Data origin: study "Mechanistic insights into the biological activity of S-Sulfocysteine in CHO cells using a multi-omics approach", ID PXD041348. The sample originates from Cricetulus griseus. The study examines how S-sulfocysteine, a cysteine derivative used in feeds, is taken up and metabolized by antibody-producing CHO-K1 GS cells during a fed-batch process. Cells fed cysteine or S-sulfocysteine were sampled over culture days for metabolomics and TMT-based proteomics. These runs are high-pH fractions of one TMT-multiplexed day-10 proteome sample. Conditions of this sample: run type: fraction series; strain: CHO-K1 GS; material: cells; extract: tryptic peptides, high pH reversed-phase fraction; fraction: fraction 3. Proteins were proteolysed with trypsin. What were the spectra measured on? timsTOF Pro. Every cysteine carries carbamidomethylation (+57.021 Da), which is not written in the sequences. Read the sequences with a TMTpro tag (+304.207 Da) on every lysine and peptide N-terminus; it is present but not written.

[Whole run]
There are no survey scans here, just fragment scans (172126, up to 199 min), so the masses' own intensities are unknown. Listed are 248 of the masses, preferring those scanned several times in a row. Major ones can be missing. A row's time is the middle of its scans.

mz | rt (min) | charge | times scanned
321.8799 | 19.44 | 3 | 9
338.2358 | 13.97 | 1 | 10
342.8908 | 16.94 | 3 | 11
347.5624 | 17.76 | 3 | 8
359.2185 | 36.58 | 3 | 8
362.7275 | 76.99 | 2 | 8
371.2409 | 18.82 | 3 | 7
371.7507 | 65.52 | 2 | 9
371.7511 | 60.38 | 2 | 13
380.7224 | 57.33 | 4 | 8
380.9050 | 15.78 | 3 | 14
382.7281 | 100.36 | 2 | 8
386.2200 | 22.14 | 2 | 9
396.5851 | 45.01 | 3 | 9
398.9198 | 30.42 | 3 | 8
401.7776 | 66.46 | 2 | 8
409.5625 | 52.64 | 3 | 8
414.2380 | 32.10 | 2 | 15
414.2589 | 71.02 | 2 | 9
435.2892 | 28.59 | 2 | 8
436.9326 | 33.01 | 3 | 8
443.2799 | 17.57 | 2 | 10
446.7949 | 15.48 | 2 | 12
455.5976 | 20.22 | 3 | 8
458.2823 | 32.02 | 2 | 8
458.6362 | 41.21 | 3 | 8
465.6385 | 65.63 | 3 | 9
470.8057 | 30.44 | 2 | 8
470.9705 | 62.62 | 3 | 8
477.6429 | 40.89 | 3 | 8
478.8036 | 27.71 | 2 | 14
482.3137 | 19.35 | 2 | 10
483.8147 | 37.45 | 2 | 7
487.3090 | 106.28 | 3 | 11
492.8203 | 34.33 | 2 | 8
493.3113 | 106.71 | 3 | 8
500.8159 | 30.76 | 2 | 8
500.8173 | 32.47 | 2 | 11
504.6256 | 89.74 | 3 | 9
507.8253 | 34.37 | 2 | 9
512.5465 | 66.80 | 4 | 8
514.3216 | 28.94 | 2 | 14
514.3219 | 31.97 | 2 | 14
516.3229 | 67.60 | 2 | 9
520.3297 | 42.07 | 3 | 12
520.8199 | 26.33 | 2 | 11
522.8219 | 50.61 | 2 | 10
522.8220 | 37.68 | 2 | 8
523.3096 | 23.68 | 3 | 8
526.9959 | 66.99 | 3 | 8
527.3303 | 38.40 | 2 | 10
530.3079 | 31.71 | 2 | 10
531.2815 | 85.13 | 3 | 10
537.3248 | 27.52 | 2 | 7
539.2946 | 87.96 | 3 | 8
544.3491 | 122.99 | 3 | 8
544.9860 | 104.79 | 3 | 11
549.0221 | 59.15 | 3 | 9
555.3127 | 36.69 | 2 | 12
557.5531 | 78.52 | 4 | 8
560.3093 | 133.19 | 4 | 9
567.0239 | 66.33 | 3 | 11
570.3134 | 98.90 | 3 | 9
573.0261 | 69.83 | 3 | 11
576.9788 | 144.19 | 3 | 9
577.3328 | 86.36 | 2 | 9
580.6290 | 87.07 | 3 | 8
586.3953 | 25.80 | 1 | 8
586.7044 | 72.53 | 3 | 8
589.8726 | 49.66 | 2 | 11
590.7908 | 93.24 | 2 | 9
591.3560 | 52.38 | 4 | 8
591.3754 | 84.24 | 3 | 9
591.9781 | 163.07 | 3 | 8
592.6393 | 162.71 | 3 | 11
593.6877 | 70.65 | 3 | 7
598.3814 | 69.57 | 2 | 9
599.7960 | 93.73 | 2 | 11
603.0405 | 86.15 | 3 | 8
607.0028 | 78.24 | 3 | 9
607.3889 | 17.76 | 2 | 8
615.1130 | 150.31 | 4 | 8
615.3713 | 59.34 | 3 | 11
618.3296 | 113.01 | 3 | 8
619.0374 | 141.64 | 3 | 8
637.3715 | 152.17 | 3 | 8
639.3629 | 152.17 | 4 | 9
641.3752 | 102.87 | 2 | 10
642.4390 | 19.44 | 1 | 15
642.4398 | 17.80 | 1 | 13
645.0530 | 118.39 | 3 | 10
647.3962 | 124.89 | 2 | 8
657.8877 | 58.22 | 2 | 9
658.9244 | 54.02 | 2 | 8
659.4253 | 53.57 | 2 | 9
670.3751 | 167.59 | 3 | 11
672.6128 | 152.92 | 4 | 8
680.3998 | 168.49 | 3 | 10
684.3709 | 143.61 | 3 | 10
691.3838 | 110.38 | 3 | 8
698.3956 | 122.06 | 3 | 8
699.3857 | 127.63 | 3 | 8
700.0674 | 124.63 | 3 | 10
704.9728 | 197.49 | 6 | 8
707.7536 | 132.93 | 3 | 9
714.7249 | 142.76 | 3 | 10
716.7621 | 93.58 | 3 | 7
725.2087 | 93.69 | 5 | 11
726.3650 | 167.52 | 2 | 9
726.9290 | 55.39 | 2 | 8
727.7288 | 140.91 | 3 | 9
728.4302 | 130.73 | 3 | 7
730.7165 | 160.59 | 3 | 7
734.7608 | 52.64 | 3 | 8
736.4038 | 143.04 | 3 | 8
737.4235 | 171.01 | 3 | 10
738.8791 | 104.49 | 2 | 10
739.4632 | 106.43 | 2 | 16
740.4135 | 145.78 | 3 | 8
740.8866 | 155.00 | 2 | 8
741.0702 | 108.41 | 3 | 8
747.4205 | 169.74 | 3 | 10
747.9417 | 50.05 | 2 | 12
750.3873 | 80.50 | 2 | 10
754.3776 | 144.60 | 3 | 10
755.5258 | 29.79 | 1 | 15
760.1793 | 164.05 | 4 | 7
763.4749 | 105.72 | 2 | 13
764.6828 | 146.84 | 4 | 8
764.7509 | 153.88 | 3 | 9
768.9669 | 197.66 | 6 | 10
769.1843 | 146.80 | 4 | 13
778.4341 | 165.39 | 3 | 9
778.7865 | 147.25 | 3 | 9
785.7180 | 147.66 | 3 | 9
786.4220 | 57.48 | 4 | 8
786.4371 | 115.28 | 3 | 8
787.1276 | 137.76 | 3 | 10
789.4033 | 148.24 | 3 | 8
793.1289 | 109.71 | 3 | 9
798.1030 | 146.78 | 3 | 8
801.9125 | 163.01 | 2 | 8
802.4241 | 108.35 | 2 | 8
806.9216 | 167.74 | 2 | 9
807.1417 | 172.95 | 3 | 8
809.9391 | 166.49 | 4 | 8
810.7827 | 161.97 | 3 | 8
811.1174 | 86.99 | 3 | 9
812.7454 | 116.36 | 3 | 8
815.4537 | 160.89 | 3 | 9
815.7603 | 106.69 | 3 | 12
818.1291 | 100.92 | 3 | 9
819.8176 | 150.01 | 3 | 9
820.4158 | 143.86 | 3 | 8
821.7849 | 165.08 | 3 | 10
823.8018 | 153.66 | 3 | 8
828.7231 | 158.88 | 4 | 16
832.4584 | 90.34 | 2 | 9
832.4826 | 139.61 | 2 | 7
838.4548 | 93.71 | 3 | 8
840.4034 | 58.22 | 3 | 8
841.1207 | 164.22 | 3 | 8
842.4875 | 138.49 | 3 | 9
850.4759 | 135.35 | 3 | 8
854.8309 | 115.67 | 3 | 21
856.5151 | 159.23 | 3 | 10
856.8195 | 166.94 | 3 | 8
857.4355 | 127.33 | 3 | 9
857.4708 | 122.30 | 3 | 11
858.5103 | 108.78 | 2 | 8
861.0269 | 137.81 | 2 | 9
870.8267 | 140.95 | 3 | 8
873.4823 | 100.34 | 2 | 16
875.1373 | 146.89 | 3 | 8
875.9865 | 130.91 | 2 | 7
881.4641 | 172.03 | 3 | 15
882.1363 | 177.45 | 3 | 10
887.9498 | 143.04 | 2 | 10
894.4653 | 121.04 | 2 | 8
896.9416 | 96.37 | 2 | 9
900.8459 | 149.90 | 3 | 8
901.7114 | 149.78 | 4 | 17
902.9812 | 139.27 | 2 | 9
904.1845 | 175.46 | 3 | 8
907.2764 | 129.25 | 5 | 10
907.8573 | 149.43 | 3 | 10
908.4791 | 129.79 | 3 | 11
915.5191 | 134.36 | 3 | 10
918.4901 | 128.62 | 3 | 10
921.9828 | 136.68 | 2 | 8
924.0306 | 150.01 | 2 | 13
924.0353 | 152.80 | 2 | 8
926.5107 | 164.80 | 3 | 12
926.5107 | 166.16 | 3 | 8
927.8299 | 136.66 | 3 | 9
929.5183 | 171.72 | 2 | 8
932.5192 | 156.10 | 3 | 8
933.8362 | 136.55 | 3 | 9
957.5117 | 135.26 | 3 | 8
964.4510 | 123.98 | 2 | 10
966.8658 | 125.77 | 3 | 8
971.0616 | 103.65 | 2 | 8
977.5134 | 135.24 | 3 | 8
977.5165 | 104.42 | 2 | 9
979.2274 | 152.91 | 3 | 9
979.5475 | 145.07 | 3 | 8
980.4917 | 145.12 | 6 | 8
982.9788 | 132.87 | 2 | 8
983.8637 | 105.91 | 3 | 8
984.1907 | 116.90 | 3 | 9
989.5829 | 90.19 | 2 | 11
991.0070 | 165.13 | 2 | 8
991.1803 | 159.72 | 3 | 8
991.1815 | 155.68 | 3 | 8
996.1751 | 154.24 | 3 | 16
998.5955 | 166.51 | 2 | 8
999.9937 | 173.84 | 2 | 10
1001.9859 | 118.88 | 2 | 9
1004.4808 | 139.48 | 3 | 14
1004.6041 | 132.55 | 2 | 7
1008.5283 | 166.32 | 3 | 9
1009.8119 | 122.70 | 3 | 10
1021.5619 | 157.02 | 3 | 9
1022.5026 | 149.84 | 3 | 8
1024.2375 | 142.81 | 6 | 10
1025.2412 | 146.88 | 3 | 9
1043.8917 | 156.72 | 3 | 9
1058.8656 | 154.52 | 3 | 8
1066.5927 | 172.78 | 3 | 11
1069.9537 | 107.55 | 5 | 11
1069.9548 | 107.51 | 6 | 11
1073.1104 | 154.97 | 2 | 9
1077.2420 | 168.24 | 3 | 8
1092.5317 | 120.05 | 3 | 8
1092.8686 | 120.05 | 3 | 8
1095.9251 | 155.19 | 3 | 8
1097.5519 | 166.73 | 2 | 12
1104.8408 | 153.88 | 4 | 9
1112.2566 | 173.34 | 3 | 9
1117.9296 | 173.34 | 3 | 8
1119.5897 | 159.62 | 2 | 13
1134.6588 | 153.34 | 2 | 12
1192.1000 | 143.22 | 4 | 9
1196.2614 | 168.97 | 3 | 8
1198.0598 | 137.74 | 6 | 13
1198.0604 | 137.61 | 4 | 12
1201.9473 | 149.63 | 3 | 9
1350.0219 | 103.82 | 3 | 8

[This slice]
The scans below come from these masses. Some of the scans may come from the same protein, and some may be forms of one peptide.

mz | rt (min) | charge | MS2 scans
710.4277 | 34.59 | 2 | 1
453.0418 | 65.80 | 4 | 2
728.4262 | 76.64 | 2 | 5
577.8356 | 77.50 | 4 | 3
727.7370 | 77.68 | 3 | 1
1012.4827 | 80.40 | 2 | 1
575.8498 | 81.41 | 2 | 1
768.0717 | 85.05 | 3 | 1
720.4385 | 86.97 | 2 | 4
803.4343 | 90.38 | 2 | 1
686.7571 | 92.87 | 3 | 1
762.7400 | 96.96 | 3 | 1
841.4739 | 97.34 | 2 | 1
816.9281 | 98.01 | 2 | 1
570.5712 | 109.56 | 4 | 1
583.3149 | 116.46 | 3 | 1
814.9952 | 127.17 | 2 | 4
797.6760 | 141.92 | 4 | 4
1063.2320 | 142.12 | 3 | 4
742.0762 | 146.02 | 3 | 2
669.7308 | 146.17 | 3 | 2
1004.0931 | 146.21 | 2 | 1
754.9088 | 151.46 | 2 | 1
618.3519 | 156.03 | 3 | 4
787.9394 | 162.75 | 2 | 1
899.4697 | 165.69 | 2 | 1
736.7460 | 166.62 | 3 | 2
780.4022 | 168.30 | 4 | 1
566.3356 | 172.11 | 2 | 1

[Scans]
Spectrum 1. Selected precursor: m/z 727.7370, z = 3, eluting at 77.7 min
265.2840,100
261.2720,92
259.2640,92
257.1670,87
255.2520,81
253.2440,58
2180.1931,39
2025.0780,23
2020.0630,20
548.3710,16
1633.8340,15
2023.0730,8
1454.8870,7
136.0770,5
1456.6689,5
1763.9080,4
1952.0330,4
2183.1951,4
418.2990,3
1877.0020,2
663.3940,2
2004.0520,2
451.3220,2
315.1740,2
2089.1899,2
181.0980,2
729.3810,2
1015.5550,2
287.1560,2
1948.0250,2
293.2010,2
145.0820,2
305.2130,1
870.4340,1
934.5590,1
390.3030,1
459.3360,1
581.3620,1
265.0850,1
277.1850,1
Ions assigned: 136.0770 = immonium Y | 305.2130 = cleaved tag | 390.3030 = a1 | 418.2990 = b1 | 451.3220 = y1 | 548.3710 = y2 | 581.3620 = b2 | 663.3940 = y3 | 870.4340 = b4 | 1633.8340 = b8 | 1763.9080 = y9
ID: LYCESEKDPK, 90%
Source protein: Isoleucine--tRNA ligase, mitochondrial (Iars2, A0A8C2MXZ6)

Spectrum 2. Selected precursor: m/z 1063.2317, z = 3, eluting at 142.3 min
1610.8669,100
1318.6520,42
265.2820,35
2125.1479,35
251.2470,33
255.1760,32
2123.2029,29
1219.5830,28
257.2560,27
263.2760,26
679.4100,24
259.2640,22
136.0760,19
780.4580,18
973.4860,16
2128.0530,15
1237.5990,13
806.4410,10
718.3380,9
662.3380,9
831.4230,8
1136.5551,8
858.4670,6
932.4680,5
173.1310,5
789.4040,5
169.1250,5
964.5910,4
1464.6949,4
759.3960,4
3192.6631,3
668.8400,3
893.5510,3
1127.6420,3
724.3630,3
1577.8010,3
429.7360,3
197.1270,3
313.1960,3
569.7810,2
Ions assigned: 136.0760 = immonium Y | 197.1270 = int(PV) | 662.3380 = b3 | 679.4100 = y3 | 759.3960 = b4 | 780.4580 = y4 | 858.4670 = b5 | 893.5510 = y5 | 964.5910 = y6 | 973.4860 = b6 | 1127.6420 = y7 | 1136.5551 = b7 | 1219.5830 = b8-H2O | 1237.5990 = b8 | 1318.6520 = b9-H2O | 1577.8010 = b11 | 1610.8669 = y12
ID: NENPVDYTVQIPPSTTYAITPMK, 99%
Source protein: Interleukin enhancer-binding factor 3 isoform X1 (Ilf3, A0A9J7FV24)

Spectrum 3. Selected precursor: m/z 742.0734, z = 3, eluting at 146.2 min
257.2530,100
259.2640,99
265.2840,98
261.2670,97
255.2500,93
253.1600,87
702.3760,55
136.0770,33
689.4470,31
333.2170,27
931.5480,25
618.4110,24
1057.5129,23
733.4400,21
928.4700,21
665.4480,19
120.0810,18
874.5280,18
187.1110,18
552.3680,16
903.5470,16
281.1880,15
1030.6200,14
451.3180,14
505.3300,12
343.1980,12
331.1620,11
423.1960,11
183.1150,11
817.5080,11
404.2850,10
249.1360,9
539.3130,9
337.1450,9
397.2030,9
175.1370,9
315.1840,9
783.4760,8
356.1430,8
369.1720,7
Ions assigned: 404.2850 = b1 | 733.4400 = b4 | 903.5470 = b6
ID: VLSELGVSAQTLSAM[+15.9949]EIR, 60%
Source protein: Isoleucine--tRNA ligase, mitochondrial (Iars2, A0A8C2MXZ6), if the peptide is right
Probable co-eluting peptide: SFYPEEVSSMVLTK/3 at m/z 742.41, with 451.3180 = y1 | 539.3130 = b2 | 552.3680 = y2 | 665.4480 = y3 | 702.3760 = b3 | 928.4700 = b5 | 1057.5129 = b6

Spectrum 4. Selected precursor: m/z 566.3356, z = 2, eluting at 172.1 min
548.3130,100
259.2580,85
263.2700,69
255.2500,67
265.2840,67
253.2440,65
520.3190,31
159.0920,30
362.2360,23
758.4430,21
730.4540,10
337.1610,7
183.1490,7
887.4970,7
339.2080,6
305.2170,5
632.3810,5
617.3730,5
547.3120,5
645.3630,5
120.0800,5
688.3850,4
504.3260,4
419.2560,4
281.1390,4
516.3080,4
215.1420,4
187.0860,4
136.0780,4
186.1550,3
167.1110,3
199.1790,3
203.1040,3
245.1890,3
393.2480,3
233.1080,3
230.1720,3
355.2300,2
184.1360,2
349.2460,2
Ions assigned: 159.0920 = immonium W | 245.1890 = y2 | 362.2360 = b1 | 520.3190 = a2 | 548.3130 = b2 | 617.3730 = a3 | 645.3630 = b3 | 730.4540 = a4 | 758.4430 = b4 | 887.4970 = b5
ID: GWPLELL, 85%; GWPLELI, 5%
The sequence fits with Ile and with Leu.
Source protein: Interleukin enhancer-binding factor 3 isoform X1 (Ilf3, A0A9J7FV24)

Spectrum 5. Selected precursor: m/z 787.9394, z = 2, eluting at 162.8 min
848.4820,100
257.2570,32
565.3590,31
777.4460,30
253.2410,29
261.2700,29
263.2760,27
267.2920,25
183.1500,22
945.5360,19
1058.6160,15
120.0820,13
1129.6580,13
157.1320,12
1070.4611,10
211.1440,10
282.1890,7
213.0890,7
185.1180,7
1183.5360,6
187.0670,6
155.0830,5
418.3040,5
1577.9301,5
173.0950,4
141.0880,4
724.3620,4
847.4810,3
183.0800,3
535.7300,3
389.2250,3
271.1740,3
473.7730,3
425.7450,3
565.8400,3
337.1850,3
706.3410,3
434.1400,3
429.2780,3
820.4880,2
Ions assigned: 120.0820 = immonium F | 183.1500 = int(PL-CO) | 211.1440 = int(PL) | 213.0890 = int(PD) | 777.4460 = b4 | 820.4880 = a5 | 848.4820 = b5 | 945.5360 = b6 | 1058.6160 = b7 | 1129.6580 = b8
ID: LFPDAPLALEAN, 99%
Source protein: Interleukin enhancer-binding factor 3 isoform X1 (Ilf3, A0A9J7FV24)

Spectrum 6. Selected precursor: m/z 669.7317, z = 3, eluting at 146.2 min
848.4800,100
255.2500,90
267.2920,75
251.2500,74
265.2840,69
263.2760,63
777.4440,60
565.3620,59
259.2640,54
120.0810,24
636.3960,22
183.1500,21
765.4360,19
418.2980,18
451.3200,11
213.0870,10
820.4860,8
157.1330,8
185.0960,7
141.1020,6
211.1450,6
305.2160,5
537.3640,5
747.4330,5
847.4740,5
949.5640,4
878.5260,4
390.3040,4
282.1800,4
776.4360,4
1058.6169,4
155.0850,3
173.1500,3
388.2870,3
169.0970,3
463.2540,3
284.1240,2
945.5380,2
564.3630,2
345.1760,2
Against scan 5, the neutral mass is about 432.31 Da heavier. The peaks in common include that scan's b4, b5, b6 and b7.
Ions assigned: 120.0810 = immonium F | 282.1800 = int(APL) | 284.1240 = int(PDA) | 305.2160 = cleaved tag | 390.3040 = a1 | 418.2980 = b1 | 451.3200 = y1 | 537.3640 = a2 | 565.3620 = b2 | 636.3960 = y3 | 747.4330 = y4-H2O | 765.4360 = y4 | 777.4440 = b4 | 820.4860 = a5 | 848.4800 = b5 | 878.5260 = y5 | 945.5380 = b6 | 949.5640 = y6 | 1058.6169 = b7
ID: LFPDAPLALEANK, 99%
Source protein: Interleukin enhancer-binding factor 3 isoform X1 (Ilf3, A0A9J7FV24)

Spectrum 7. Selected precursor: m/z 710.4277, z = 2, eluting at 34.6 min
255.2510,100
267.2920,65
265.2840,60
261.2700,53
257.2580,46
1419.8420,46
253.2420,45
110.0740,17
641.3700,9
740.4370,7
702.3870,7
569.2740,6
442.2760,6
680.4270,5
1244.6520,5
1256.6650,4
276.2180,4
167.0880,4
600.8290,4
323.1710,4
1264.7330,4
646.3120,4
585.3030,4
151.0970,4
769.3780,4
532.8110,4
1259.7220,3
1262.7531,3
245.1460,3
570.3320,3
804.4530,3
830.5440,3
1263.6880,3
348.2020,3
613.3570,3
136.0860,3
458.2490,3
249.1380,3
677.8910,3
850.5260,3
Ions assigned: 442.2760 = b1 | 570.3320 = b2 | 641.3700 = b3 | 680.4270 = y3 | 740.4370 = b4 | 850.5260 = y5
ID: HQAVTQK, 90%
Source protein: Transcription elongation factor SPT5 (Supt5h, A0A9J7GLD6)

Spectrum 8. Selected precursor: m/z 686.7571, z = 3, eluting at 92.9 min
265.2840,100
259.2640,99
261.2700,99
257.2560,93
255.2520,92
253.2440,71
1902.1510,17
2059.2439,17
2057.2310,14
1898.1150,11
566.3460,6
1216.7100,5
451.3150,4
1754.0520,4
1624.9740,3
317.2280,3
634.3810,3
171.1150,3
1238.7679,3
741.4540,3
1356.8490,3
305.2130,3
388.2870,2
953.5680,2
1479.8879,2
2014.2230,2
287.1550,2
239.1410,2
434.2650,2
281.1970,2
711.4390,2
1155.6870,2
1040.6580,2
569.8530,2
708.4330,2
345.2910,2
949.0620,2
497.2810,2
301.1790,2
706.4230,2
Ions assigned: 305.2130 = cleaved tag | 434.2650 = b1 | 451.3150 = y1 | 566.3460 = y2
ID: EKPTTTLLDK, 90%
Source protein: Interleukin enhancer-binding factor 3 isoform X1 (Ilf3, A0A9J7FV24)

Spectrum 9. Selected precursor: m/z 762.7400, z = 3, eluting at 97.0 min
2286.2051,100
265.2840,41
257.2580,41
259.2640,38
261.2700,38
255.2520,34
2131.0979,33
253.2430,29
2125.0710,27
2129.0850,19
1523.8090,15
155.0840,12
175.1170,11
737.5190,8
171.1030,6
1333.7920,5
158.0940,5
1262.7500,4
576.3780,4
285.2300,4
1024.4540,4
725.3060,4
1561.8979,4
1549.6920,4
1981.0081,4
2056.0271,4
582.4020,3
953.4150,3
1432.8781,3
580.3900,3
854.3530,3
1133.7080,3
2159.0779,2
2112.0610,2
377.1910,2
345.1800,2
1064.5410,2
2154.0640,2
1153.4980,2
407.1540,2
Ions assigned: 158.0940 = y1-NH3 | 175.1170 = y1 | 377.1910 = y3 | 725.3060 = y6 | 737.5190 = b1 | 854.3530 = y7 | 953.4150 = y8 | 1024.4540 = y9 | 1133.7080 = b5 | 1153.4980 = y10 | 1262.7500 = b6 | 1333.7920 = b7 | 1432.8781 = b8 | 1549.6920 = y14 | 1561.8979 = b9 | 2112.0610 = b14 | 2286.2051 = p
ID: KPGLEEAVESTCAMR, 90%
Source protein: Isoleucine--tRNA ligase, mitochondrial (Iars2, A0A8C2MXZ6)

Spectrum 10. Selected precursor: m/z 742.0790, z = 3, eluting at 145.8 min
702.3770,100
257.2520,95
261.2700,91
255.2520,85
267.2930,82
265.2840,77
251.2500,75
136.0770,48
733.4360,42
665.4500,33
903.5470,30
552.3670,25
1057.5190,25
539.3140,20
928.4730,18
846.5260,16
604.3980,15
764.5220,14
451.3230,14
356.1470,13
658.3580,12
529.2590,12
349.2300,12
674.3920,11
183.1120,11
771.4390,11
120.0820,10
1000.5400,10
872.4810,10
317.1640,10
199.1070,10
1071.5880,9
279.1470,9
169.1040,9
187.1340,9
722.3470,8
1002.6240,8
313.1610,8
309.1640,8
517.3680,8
Ions assigned: 517.3680 = b2 | 604.3980 = b3 | 722.3470 = y6 | 733.4360 = b4 | 771.4390 = y7-CH4SO | 846.5260 = b5 | 872.4810 = y8-CH4SO | 903.5470 = b6 | 1000.5400 = y9-CH4SO | 1002.6240 = b7
ID: VLSELGVSAQTLSAM[+15.9949]EIR, 90%
Source protein: Isoleucine--tRNA ligase, mitochondrial (Iars2, A0A8C2MXZ6)
Probable co-eluting peptide: SFYPEEVSSMVLTK/3 at m/z 742.41, with 451.3230 = y1 | 539.3140 = b2 | 552.3670 = y2 | 665.4500 = y3 | 702.3770 = b3 | 764.5220 = y4 | 928.4730 = b5 | 1057.5190 = b6

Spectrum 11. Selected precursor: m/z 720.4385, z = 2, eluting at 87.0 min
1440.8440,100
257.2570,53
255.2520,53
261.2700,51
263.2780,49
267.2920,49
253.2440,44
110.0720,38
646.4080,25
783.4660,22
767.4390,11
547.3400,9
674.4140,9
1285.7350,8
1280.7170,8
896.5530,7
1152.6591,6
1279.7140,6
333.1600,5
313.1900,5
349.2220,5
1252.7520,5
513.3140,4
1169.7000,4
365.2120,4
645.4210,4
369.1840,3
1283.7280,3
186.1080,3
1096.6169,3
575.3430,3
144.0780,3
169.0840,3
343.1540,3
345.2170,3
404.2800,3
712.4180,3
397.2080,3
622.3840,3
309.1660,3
Ions assigned: 404.2800 = b1 | 622.3840 = y3
ID: VLSVDGNK, 90%
Source protein: Transcription elongation factor SPT5 (Supt5h, A0A9J7GLD6)

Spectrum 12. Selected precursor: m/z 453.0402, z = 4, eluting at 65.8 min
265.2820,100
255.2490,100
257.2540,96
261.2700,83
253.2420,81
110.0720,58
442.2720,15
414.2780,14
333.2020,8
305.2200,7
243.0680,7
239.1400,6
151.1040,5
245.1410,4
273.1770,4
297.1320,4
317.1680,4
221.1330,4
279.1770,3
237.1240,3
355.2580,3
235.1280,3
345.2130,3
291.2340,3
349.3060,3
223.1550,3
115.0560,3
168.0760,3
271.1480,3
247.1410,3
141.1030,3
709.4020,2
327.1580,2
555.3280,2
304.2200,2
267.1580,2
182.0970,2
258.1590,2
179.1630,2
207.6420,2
Ions assigned: 110.0720 = immonium H | 414.2780 = a1 | 442.2720 = b1 | 709.4020 = y3
ID: HLLKEEK, 75%; HILKEEK, 10%
The sequence fits with Ile and with Leu.
Source protein: Isoleucine--tRNA ligase, mitochondrial (Iars2, A0A8C2MXZ6)

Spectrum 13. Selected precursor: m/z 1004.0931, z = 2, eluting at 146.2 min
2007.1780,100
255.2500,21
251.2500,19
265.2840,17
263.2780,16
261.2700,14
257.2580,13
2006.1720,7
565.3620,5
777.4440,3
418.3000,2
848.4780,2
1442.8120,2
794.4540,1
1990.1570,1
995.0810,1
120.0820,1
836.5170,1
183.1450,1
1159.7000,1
Same neutral mass as scan 6, at another charge and at about the same time. The peaks in common include scan 6's b1, b2, b4 and b5.
Ions assigned: 120.0820 = immonium F | 418.3000 = b1 | 565.3620 = b2 | 777.4440 = b4 | 848.4780 = b5 | 995.0810 = p-H2O²⁺ | 1159.7000 = y8 | 1442.8120 = b11 | 2007.1780 = p
ID: LFPDAPLALEANK, 90%
Source protein: Interleukin enhancer-binding factor 3 isoform X1 (Ilf3, A0A9J7FV24)

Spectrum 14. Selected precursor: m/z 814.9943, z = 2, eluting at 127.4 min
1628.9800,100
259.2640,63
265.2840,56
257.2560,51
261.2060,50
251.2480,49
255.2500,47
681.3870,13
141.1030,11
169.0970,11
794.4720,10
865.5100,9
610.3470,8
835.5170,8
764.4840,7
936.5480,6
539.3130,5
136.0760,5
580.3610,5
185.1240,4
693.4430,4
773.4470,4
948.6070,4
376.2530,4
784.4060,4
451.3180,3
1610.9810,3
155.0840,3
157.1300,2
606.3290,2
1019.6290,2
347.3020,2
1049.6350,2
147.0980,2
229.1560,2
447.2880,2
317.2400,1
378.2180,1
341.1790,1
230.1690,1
Ions assigned: 136.0760 = immonium Y | 376.2530 = b1 | 451.3180 = y1 | 539.3130 = b2 | 580.3610 = y2 | 610.3470 = b3 | 681.3870 = b4 | 693.4430 = y3 | 764.4840 = y4 | 794.4720 = b5 | 835.5170 = y5 | 865.5100 = b6 | 936.5480 = b7 | 948.6070 = y6 | 1019.6290 = y7 | 1049.6350 = b8 | 1628.9800 = p
ID: AYAALAALEK, 99%
Source protein: Interleukin enhancer-binding factor 3 isoform X1 (Ilf3, A0A9J7FV24)

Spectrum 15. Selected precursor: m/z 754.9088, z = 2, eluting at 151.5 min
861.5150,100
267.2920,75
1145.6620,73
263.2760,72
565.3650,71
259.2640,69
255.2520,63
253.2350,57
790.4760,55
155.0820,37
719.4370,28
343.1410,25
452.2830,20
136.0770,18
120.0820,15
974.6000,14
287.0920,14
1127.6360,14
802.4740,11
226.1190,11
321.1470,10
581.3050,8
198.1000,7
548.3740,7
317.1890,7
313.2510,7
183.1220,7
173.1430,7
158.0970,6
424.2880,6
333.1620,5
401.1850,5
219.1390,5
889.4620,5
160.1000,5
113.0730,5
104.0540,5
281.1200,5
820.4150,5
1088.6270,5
Ions assigned: 104.0540 = immonium M | 120.0820 = immonium F | 155.0820 = int(PG) | 226.1190 = int(PGA) | 424.2880 = a1 | 452.2830 = b1 | 565.3650 = b2 | 719.4370 = b4 | 790.4760 = b5 | 861.5150 = b6 | 974.6000 = b7 | 1088.6270 = b8 | 1127.6360 = b9-H2O | 1145.6620 = b9
ID: FIPGAALNGMVD, 99%
Source protein: Isoleucine--tRNA ligase, mitochondrial (Iars2, A0A8C2MXZ6)

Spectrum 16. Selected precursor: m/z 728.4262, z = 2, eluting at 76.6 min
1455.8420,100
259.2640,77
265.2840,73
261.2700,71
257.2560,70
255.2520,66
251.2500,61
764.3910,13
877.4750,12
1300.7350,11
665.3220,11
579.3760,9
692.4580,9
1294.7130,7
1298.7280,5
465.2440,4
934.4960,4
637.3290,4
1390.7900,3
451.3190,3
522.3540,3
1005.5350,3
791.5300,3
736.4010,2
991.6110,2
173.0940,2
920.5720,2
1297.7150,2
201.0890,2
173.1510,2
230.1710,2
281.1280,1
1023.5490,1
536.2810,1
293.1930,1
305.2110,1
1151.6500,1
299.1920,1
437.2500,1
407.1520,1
Ions assigned: 305.2110 = cleaved tag | 437.2500 = a1 | 451.3190 = y1 | 465.2440 = b1 | 522.3540 = y2 | 536.2810 = b2 | 579.3760 = y3 | 637.3290 = a3 | 665.3220 = b3 | 692.4580 = y4 | 736.4010 = a4 | 764.3910 = b4 | 791.5300 = y5 | 877.4750 = b5 | 920.5720 = y6 | 934.4960 = b6 | 991.6110 = y7 | 1005.5350 = b7 | 1455.8420 = p
ID: CAEVIGAK, 90%
Source protein: Isoleucine--tRNA ligase, mitochondrial (Iars2, A0A8C2MXZ6)

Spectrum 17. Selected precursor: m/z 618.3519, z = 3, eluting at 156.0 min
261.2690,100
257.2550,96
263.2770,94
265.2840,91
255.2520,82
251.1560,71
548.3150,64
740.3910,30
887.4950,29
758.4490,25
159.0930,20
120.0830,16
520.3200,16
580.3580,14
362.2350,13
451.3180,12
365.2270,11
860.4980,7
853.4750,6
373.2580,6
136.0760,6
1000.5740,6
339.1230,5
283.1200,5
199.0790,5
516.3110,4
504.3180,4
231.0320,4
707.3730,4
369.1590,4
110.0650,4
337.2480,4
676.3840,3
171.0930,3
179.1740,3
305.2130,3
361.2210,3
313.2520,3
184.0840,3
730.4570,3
Compared with scan 4, this peptide measures about 721.38 Da heavier. The peaks in common include scan 4's b1, b2, b4 and b5.
Ions assigned: 159.0930 = immonium W | 305.2130 = cleaved tag | 362.2350 = b1 | 451.3180 = y1 | 520.3200 = a2 | 548.3150 = b2 | 580.3580 = y2 | 730.4570 = a4 | 740.3910 = y3 | 758.4490 = b4 | 853.4750 = y4 | 887.4950 = b5 | 1000.5740 = b6
ID: GWPLELLCEK, 75%; GWPLELICEK, 25%
The sequence fits with Ile and with Leu.
Source protein: Interleukin enhancer-binding factor 3 isoform X1 (Ilf3, A0A9J7FV24)

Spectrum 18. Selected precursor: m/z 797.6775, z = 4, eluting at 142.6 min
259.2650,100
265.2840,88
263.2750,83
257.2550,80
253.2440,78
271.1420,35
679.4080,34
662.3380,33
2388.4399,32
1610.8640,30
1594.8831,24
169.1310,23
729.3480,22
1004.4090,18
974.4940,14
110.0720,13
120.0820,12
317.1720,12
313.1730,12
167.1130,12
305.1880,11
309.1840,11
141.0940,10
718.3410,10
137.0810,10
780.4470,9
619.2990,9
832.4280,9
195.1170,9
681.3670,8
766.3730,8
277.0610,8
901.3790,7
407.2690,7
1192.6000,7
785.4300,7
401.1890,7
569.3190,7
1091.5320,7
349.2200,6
The same neutral mass as scan 2, in a different charge state and at about the same time. The peaks in common include scan 2's b3, y3, y4 and y12.
Ions assigned: 662.3380 = b3 | 679.4080 = y3 | 780.4470 = y4 | 1610.8640 = y12
ID: NENPVDYTVQIPPSTTYAITPMK, 60%
Source protein: Interleukin enhancer-binding factor 3 isoform X1 (Ilf3, A0A9J7FV24), if the peptide is right

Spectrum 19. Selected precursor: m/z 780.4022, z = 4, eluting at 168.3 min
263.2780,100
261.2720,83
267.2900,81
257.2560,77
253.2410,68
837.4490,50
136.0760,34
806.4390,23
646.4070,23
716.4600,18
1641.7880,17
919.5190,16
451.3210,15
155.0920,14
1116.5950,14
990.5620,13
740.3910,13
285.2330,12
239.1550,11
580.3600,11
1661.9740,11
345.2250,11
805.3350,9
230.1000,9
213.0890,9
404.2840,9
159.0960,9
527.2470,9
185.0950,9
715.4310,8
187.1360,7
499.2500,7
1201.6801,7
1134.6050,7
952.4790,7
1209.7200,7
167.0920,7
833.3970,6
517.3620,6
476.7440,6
Ions assigned: 136.0760 = immonium Y | 404.2840 = b1 | 451.3210 = y1 | 476.7440 = y5²⁺ | 517.3620 = b2 | 527.2470 = int(PDGSGI) | 580.3600 = y2 | 646.4070 = b3 | 740.3910 = y3 | 806.4390 = b4 | 837.4490 = y4 | 919.5190 = b5 | 952.4790 = y5 | 990.5620 = b6 | 1116.5950 = b8-H2O | 1134.6050 = b8 | 1641.7880 = y12
ID: VLECLASGIVMPDGSGIYDPCEK, 99%
Source protein: Interleukin enhancer-binding factor 3 isoform X1 (Ilf3, A0A9J7FV24)

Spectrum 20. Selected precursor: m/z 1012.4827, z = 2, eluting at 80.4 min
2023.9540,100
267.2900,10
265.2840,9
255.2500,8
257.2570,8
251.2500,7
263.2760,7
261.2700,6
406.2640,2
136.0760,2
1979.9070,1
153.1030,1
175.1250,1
Ions assigned: 136.0760 = immonium Y | 406.2640 = b1 | 2023.9540 = p
ID: TPMYGSQTPMYGSGSR, 60%
Source protein: Transcription elongation factor SPT5 (Supt5h, A0A9J7GLD6), if the peptide is right

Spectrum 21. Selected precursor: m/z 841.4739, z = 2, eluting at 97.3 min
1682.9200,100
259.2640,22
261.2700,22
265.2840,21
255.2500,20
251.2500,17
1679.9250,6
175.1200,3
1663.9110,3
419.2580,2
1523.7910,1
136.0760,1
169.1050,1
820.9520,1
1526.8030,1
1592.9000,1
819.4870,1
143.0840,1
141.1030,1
Ions assigned: 419.2580 = b1
ID: NPVMELNEK, 60%
Source protein: Interleukin enhancer-binding factor 3 isoform X1 (Ilf3, A0A9J7FV24), if the peptide is right

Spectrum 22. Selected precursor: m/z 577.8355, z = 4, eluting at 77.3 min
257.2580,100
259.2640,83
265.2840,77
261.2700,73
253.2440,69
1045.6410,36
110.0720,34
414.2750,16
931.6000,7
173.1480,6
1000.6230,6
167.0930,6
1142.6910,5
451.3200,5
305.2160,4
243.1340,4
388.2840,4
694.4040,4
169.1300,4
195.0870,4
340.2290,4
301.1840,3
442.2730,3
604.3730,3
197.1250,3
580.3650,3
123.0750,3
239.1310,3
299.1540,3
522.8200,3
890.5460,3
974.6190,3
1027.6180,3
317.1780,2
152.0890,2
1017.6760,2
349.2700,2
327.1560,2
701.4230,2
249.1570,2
Ions assigned: 110.0720 = immonium H | 305.2160 = cleaved tag | 414.2750 = a1 | 442.2730 = b1 | 451.3200 = y1 | 580.3650 = y2 | 694.4040 = y3 | 931.6000 = b3 | 1045.6410 = b4 | 1142.6910 = b5
ID: HGKNPVMELNEK, 99%
Source protein: Interleukin enhancer-binding factor 3 isoform X1 (Ilf3, A0A9J7FV24)

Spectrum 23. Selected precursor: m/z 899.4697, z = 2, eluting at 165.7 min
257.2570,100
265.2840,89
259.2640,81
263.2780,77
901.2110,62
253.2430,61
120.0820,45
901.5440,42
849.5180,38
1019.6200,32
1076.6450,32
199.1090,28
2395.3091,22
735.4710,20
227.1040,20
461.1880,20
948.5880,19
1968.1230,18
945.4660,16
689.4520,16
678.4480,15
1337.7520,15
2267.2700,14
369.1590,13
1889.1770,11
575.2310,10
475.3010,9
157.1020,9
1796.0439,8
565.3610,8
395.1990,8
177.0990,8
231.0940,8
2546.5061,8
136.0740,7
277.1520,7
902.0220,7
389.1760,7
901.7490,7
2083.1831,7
Ions assigned: 120.0820 = immonium F | 461.1880 = y4 | 565.3610 = b2 | 575.2310 = y5 | 678.4480 = b3 | 735.4710 = b4 | 849.5180 = b5 | 948.5880 = b6 | 1019.6200 = b7 | 1076.6450 = b8 | 1337.7520 = b10
ID: FLLGNVAGFNPETD, 99%
Source protein: Isoleucine--tRNA ligase, mitochondrial (Iars2, A0A8C2MXZ6)

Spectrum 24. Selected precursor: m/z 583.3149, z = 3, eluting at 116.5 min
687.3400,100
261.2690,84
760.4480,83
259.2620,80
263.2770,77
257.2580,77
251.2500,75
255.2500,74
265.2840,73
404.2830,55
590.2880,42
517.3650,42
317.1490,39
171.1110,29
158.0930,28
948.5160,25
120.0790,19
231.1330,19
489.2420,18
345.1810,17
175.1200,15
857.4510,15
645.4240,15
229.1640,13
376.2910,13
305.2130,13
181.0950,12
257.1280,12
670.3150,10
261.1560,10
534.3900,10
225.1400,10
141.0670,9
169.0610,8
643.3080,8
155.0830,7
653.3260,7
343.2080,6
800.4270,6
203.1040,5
Ions assigned: 158.0930 = y1-NH3 | 175.1200 = y1 | 181.0950 = y3²⁺ | 305.2130 = cleaved tag | 376.2910 = a1 | 404.2830 = b1 | 489.2420 = y5 | 517.3650 = b2 | 590.2880 = y6 | 645.4240 = b3 | 670.3150 = y7-NH3 | 687.3400 = y7 | 760.4480 = b4 | 800.4270 = y8 | 857.4510 = y9 | 948.5160 = b6
ID: VLQDMGLPTGAEGR, 99%
Source protein: Interleukin enhancer-binding factor 3 isoform X1 (Ilf3, A0A9J7FV24)

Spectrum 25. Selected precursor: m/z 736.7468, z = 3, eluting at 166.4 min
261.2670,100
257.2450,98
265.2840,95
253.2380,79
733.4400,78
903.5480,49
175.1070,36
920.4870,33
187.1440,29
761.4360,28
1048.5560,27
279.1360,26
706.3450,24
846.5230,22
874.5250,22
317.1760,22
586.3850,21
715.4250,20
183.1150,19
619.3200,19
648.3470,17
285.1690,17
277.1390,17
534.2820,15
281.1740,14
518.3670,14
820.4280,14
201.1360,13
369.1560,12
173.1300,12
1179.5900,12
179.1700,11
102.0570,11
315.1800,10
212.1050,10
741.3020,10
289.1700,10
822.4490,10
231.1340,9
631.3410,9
Relative to scan 10, the neutral mass is about 16.00 Da lighter. Recurring here: that scan's b4, b5 and b6. Moved by the same mass: that scan's y6 to 706.3450.
Ions assigned: 586.3850 = b3-H2O | 619.3200 = y5 | 706.3450 = y6 | 715.4250 = b4-H2O | 733.4400 = b4 | 846.5230 = b5 | 903.5480 = b6 | 920.4870 = y8 | 1048.5560 = y9
ID: VLSELGVSAQTLSAMEIR, 90%
Source protein: Isoleucine--tRNA ligase, mitochondrial (Iars2, A0A8C2MXZ6)

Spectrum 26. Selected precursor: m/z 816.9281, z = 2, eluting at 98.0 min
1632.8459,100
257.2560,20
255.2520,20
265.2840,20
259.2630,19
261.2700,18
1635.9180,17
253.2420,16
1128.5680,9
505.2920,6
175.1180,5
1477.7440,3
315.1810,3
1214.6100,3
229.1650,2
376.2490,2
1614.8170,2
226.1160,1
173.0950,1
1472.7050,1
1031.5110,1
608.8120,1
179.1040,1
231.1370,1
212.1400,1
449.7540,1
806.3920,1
Ions assigned: 175.1180 = y1 | 376.2490 = b1 | 505.2920 = b2 | 806.3920 = y7 | 1031.5110 = y9 | 1128.5680 = y10 | 1214.6100 = b9 | 1632.8459 = p
ID: AEPPQAMNALMR, 90%
Source protein: Interleukin enhancer-binding factor 3 isoform X1 (Ilf3, A0A9J7FV24)

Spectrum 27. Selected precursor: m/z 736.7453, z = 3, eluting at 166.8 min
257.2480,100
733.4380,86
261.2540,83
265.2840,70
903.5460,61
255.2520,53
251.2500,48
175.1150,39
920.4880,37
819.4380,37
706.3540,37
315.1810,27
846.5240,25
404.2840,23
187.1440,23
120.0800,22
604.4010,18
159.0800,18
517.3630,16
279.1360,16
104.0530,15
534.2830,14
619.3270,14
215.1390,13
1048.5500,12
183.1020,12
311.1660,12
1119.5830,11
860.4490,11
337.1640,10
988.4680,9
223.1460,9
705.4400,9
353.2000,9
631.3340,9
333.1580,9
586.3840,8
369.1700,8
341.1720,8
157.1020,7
The same precursor as scan 25 and at about the same time. Recurring here: that scan's b4, b5, b6, y5, y6, y8 and y9.
Ions assigned: 104.0530 = immonium M | 404.2840 = b1 | 517.3630 = b2 | 586.3840 = b3-H2O | 604.4010 = b3 | 619.3270 = y5 | 706.3540 = y6 | 733.4380 = b4 | 819.4380 = y7 | 846.5240 = b5 | 903.5460 = b6 | 920.4880 = y8 | 1048.5500 = y9 | 1119.5830 = y10
ID: VLSELGVSAQTLSAMEIR, 99%
Source protein: Isoleucine--tRNA ligase, mitochondrial (Iars2, A0A8C2MXZ6)

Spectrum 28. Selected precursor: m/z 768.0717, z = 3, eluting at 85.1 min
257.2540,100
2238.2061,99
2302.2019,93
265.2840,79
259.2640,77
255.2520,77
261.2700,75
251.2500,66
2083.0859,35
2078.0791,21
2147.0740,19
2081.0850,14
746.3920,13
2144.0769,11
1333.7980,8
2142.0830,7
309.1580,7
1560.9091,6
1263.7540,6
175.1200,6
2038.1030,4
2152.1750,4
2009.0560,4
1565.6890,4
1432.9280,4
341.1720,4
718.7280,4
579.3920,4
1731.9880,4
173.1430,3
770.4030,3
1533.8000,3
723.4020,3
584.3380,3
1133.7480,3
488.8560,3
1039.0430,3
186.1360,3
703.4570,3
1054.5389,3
Compared with scan 9, the neutral mass is about 16.00 Da heavier. Shared peaks include that scan's b7 and y1. Moved by the same mass: scan 9's y14 to 1565.6890.
Ions assigned: 175.1200 = y1 | 1333.7980 = b7 | 1565.6890 = y14 | 1731.9880 = b11-H2O | 2302.2019 = p
ID: KPGLEEAVESTCAM[+15.9949]R, 60%
Source protein: Isoleucine--tRNA ligase, mitochondrial (Iars2, A0A8C2MXZ6), if the peptide is right

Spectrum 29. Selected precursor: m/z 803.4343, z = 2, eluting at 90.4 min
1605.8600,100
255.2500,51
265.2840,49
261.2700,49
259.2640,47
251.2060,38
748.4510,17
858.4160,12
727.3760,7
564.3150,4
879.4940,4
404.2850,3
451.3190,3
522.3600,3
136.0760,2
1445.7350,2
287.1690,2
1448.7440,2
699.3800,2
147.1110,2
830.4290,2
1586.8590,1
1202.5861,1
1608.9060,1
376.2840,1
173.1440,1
Ions assigned: 136.0760 = immonium Y | 376.2840 = a1 | 404.2850 = b1 | 451.3190 = y1 | 522.3600 = y2 | 564.3150 = b2 | 699.3800 = a3 | 727.3760 = b3 | 748.4510 = y4 | 858.4160 = b4 | 879.4940 = y5 | 1202.5861 = y7 | 1605.8600 = p
ID: VCYMPEAK, 90%
Source protein: Isoleucine--tRNA ligase, mitochondrial (Iars2, A0A8C2MXZ6)

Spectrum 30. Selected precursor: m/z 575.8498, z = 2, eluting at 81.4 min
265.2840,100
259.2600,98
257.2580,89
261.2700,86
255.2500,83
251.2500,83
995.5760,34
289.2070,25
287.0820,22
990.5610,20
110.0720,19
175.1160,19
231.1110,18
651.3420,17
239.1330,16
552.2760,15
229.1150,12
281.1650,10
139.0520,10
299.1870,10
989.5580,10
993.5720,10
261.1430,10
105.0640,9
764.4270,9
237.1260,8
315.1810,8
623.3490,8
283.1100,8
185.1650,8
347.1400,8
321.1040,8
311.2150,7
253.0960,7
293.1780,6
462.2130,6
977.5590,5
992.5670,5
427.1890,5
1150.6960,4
Ions assigned: 175.1160 = y1 | 552.2760 = b2 | 623.3490 = a3 | 651.3420 = b3 | 764.4270 = b4 | 1150.6960 = p
ID: SCVIVIR, 70%; SCVIVLR, 20%
The sequence fits with Ile and with Leu.
Source protein: Interleukin enhancer-binding factor 3 isoform X1 (Ilf3, A0A9J7FV24)

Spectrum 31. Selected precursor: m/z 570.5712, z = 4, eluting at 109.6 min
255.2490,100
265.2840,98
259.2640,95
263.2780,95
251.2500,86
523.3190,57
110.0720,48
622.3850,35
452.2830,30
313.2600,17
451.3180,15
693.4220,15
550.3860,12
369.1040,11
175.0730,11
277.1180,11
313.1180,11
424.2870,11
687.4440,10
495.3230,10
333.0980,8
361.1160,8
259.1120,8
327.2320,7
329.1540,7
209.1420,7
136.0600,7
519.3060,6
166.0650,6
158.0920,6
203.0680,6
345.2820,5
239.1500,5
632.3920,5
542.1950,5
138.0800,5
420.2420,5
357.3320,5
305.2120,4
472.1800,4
Ions assigned: 110.0720 = immonium H | 305.2120 = cleaved tag | 424.2870 = a1 | 451.3180 = y1 | 452.2830 = b1 | 472.1800 = int(DQNN) | 495.3230 = a2 | 523.3190 = b2 | 550.3860 = y2 | 622.3850 = b3 | 687.4440 = y3 | 693.4220 = b4
ID: FAVALDSDQNNIHVK, 99%
Source protein: Transcription elongation factor SPT5 (Supt5h, A0A9J7GLD6)

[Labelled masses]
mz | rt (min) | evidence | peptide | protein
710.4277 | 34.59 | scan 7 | HQAVTQK | Supt5h
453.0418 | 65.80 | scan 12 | HLLKEEK (I or L uncertain) | Iars2
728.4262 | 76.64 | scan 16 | CAEVIGAK | Iars2
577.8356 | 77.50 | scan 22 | HGKNPVMELNEK | Ilf3
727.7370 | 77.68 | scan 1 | LYCESEKDPK | Iars2
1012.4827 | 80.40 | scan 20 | TPMYGSQTPMYGSGSR (uncertain) | Supt5h, if the peptide is right
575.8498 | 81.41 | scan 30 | SCVIVIR (I or L uncertain) | Ilf3
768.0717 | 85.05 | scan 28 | KPGLEEAVESTCAM[+15.9949]R (uncertain) | Iars2, if the peptide is right
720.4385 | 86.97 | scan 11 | VLSVDGNK | Supt5h
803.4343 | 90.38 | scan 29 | VCYMPEAK | Iars2
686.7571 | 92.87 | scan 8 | EKPTTTLLDK | Ilf3
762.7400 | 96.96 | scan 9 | KPGLEEAVESTCAMR | Iars2
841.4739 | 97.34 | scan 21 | NPVMELNEK (uncertain) | Ilf3, if the peptide is right
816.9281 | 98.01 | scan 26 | AEPPQAMNALMR | Ilf3
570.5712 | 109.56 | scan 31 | FAVALDSDQNNIHVK | Supt5h
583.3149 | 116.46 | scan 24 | VLQDMGLPTGAEGR | Ilf3
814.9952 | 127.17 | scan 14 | AYAALAALEK | Ilf3
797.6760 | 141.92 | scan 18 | NENPVDYTVQIPPSTTYAITPMK (uncertain) | Ilf3, if the peptide is right
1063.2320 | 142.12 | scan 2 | NENPVDYTVQIPPSTTYAITPMK | Ilf3
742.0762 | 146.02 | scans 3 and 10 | VLSELGVSAQTLSAM[+15.9949]EIR | Iars2
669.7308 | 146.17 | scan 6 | LFPDAPLALEANK | Ilf3
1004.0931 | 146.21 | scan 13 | LFPDAPLALEANK | Ilf3
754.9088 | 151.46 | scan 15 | FIPGAALNGMVD | Iars2
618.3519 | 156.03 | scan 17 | GWPLELLCEK (I or L uncertain) | Ilf3
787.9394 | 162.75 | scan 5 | LFPDAPLALEAN | Ilf3
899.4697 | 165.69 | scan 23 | FLLGNVAGFNPETD | Iars2
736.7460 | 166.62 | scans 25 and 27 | VLSELGVSAQTLSAMEIR | Iars2
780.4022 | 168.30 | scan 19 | VLECLASGIVMPDGSGIYDPCEK | Ilf3
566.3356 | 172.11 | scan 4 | GWPLELL | Ilf3

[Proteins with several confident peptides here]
- Scans 1, 9, 10, 12, 15, 16, 23, 25, 27 and 29: 8 peptides of Isoleucine--tRNA ligase, mitochondrial (Iars2, A0A8C2MXZ6). These scans cover residues 164-181, 310-317, 452-458, 501-512, 732-745, 806-815, 872-886 and 1005-1012 of its 1012 residues. Scans 3 and 28 may belong here too.
- Scans 2, 4, 5, 6, 8, 13, 14, 17, 19, 22, 24, 26 and 30: 12 peptides of Interleukin enhancer-binding factor 3 isoform X1 (Ilf3, A0A9J7FV24). These scans cover residues 136-145, 243-249, 266-275, 293-315, 367-389, 415-426, 479-492, 546-557 and 600-622 of its 918 residues. Scans 18 and 21 may belong here too.
- Scans 7, 11 and 31: 3 peptides of Transcription elongation factor SPT5 (Supt5h, A0A9J7GLD6). These scans cover residues 440-447, 572-578 and 583-597 of its 1085 residues. Scan 20 may belong here too.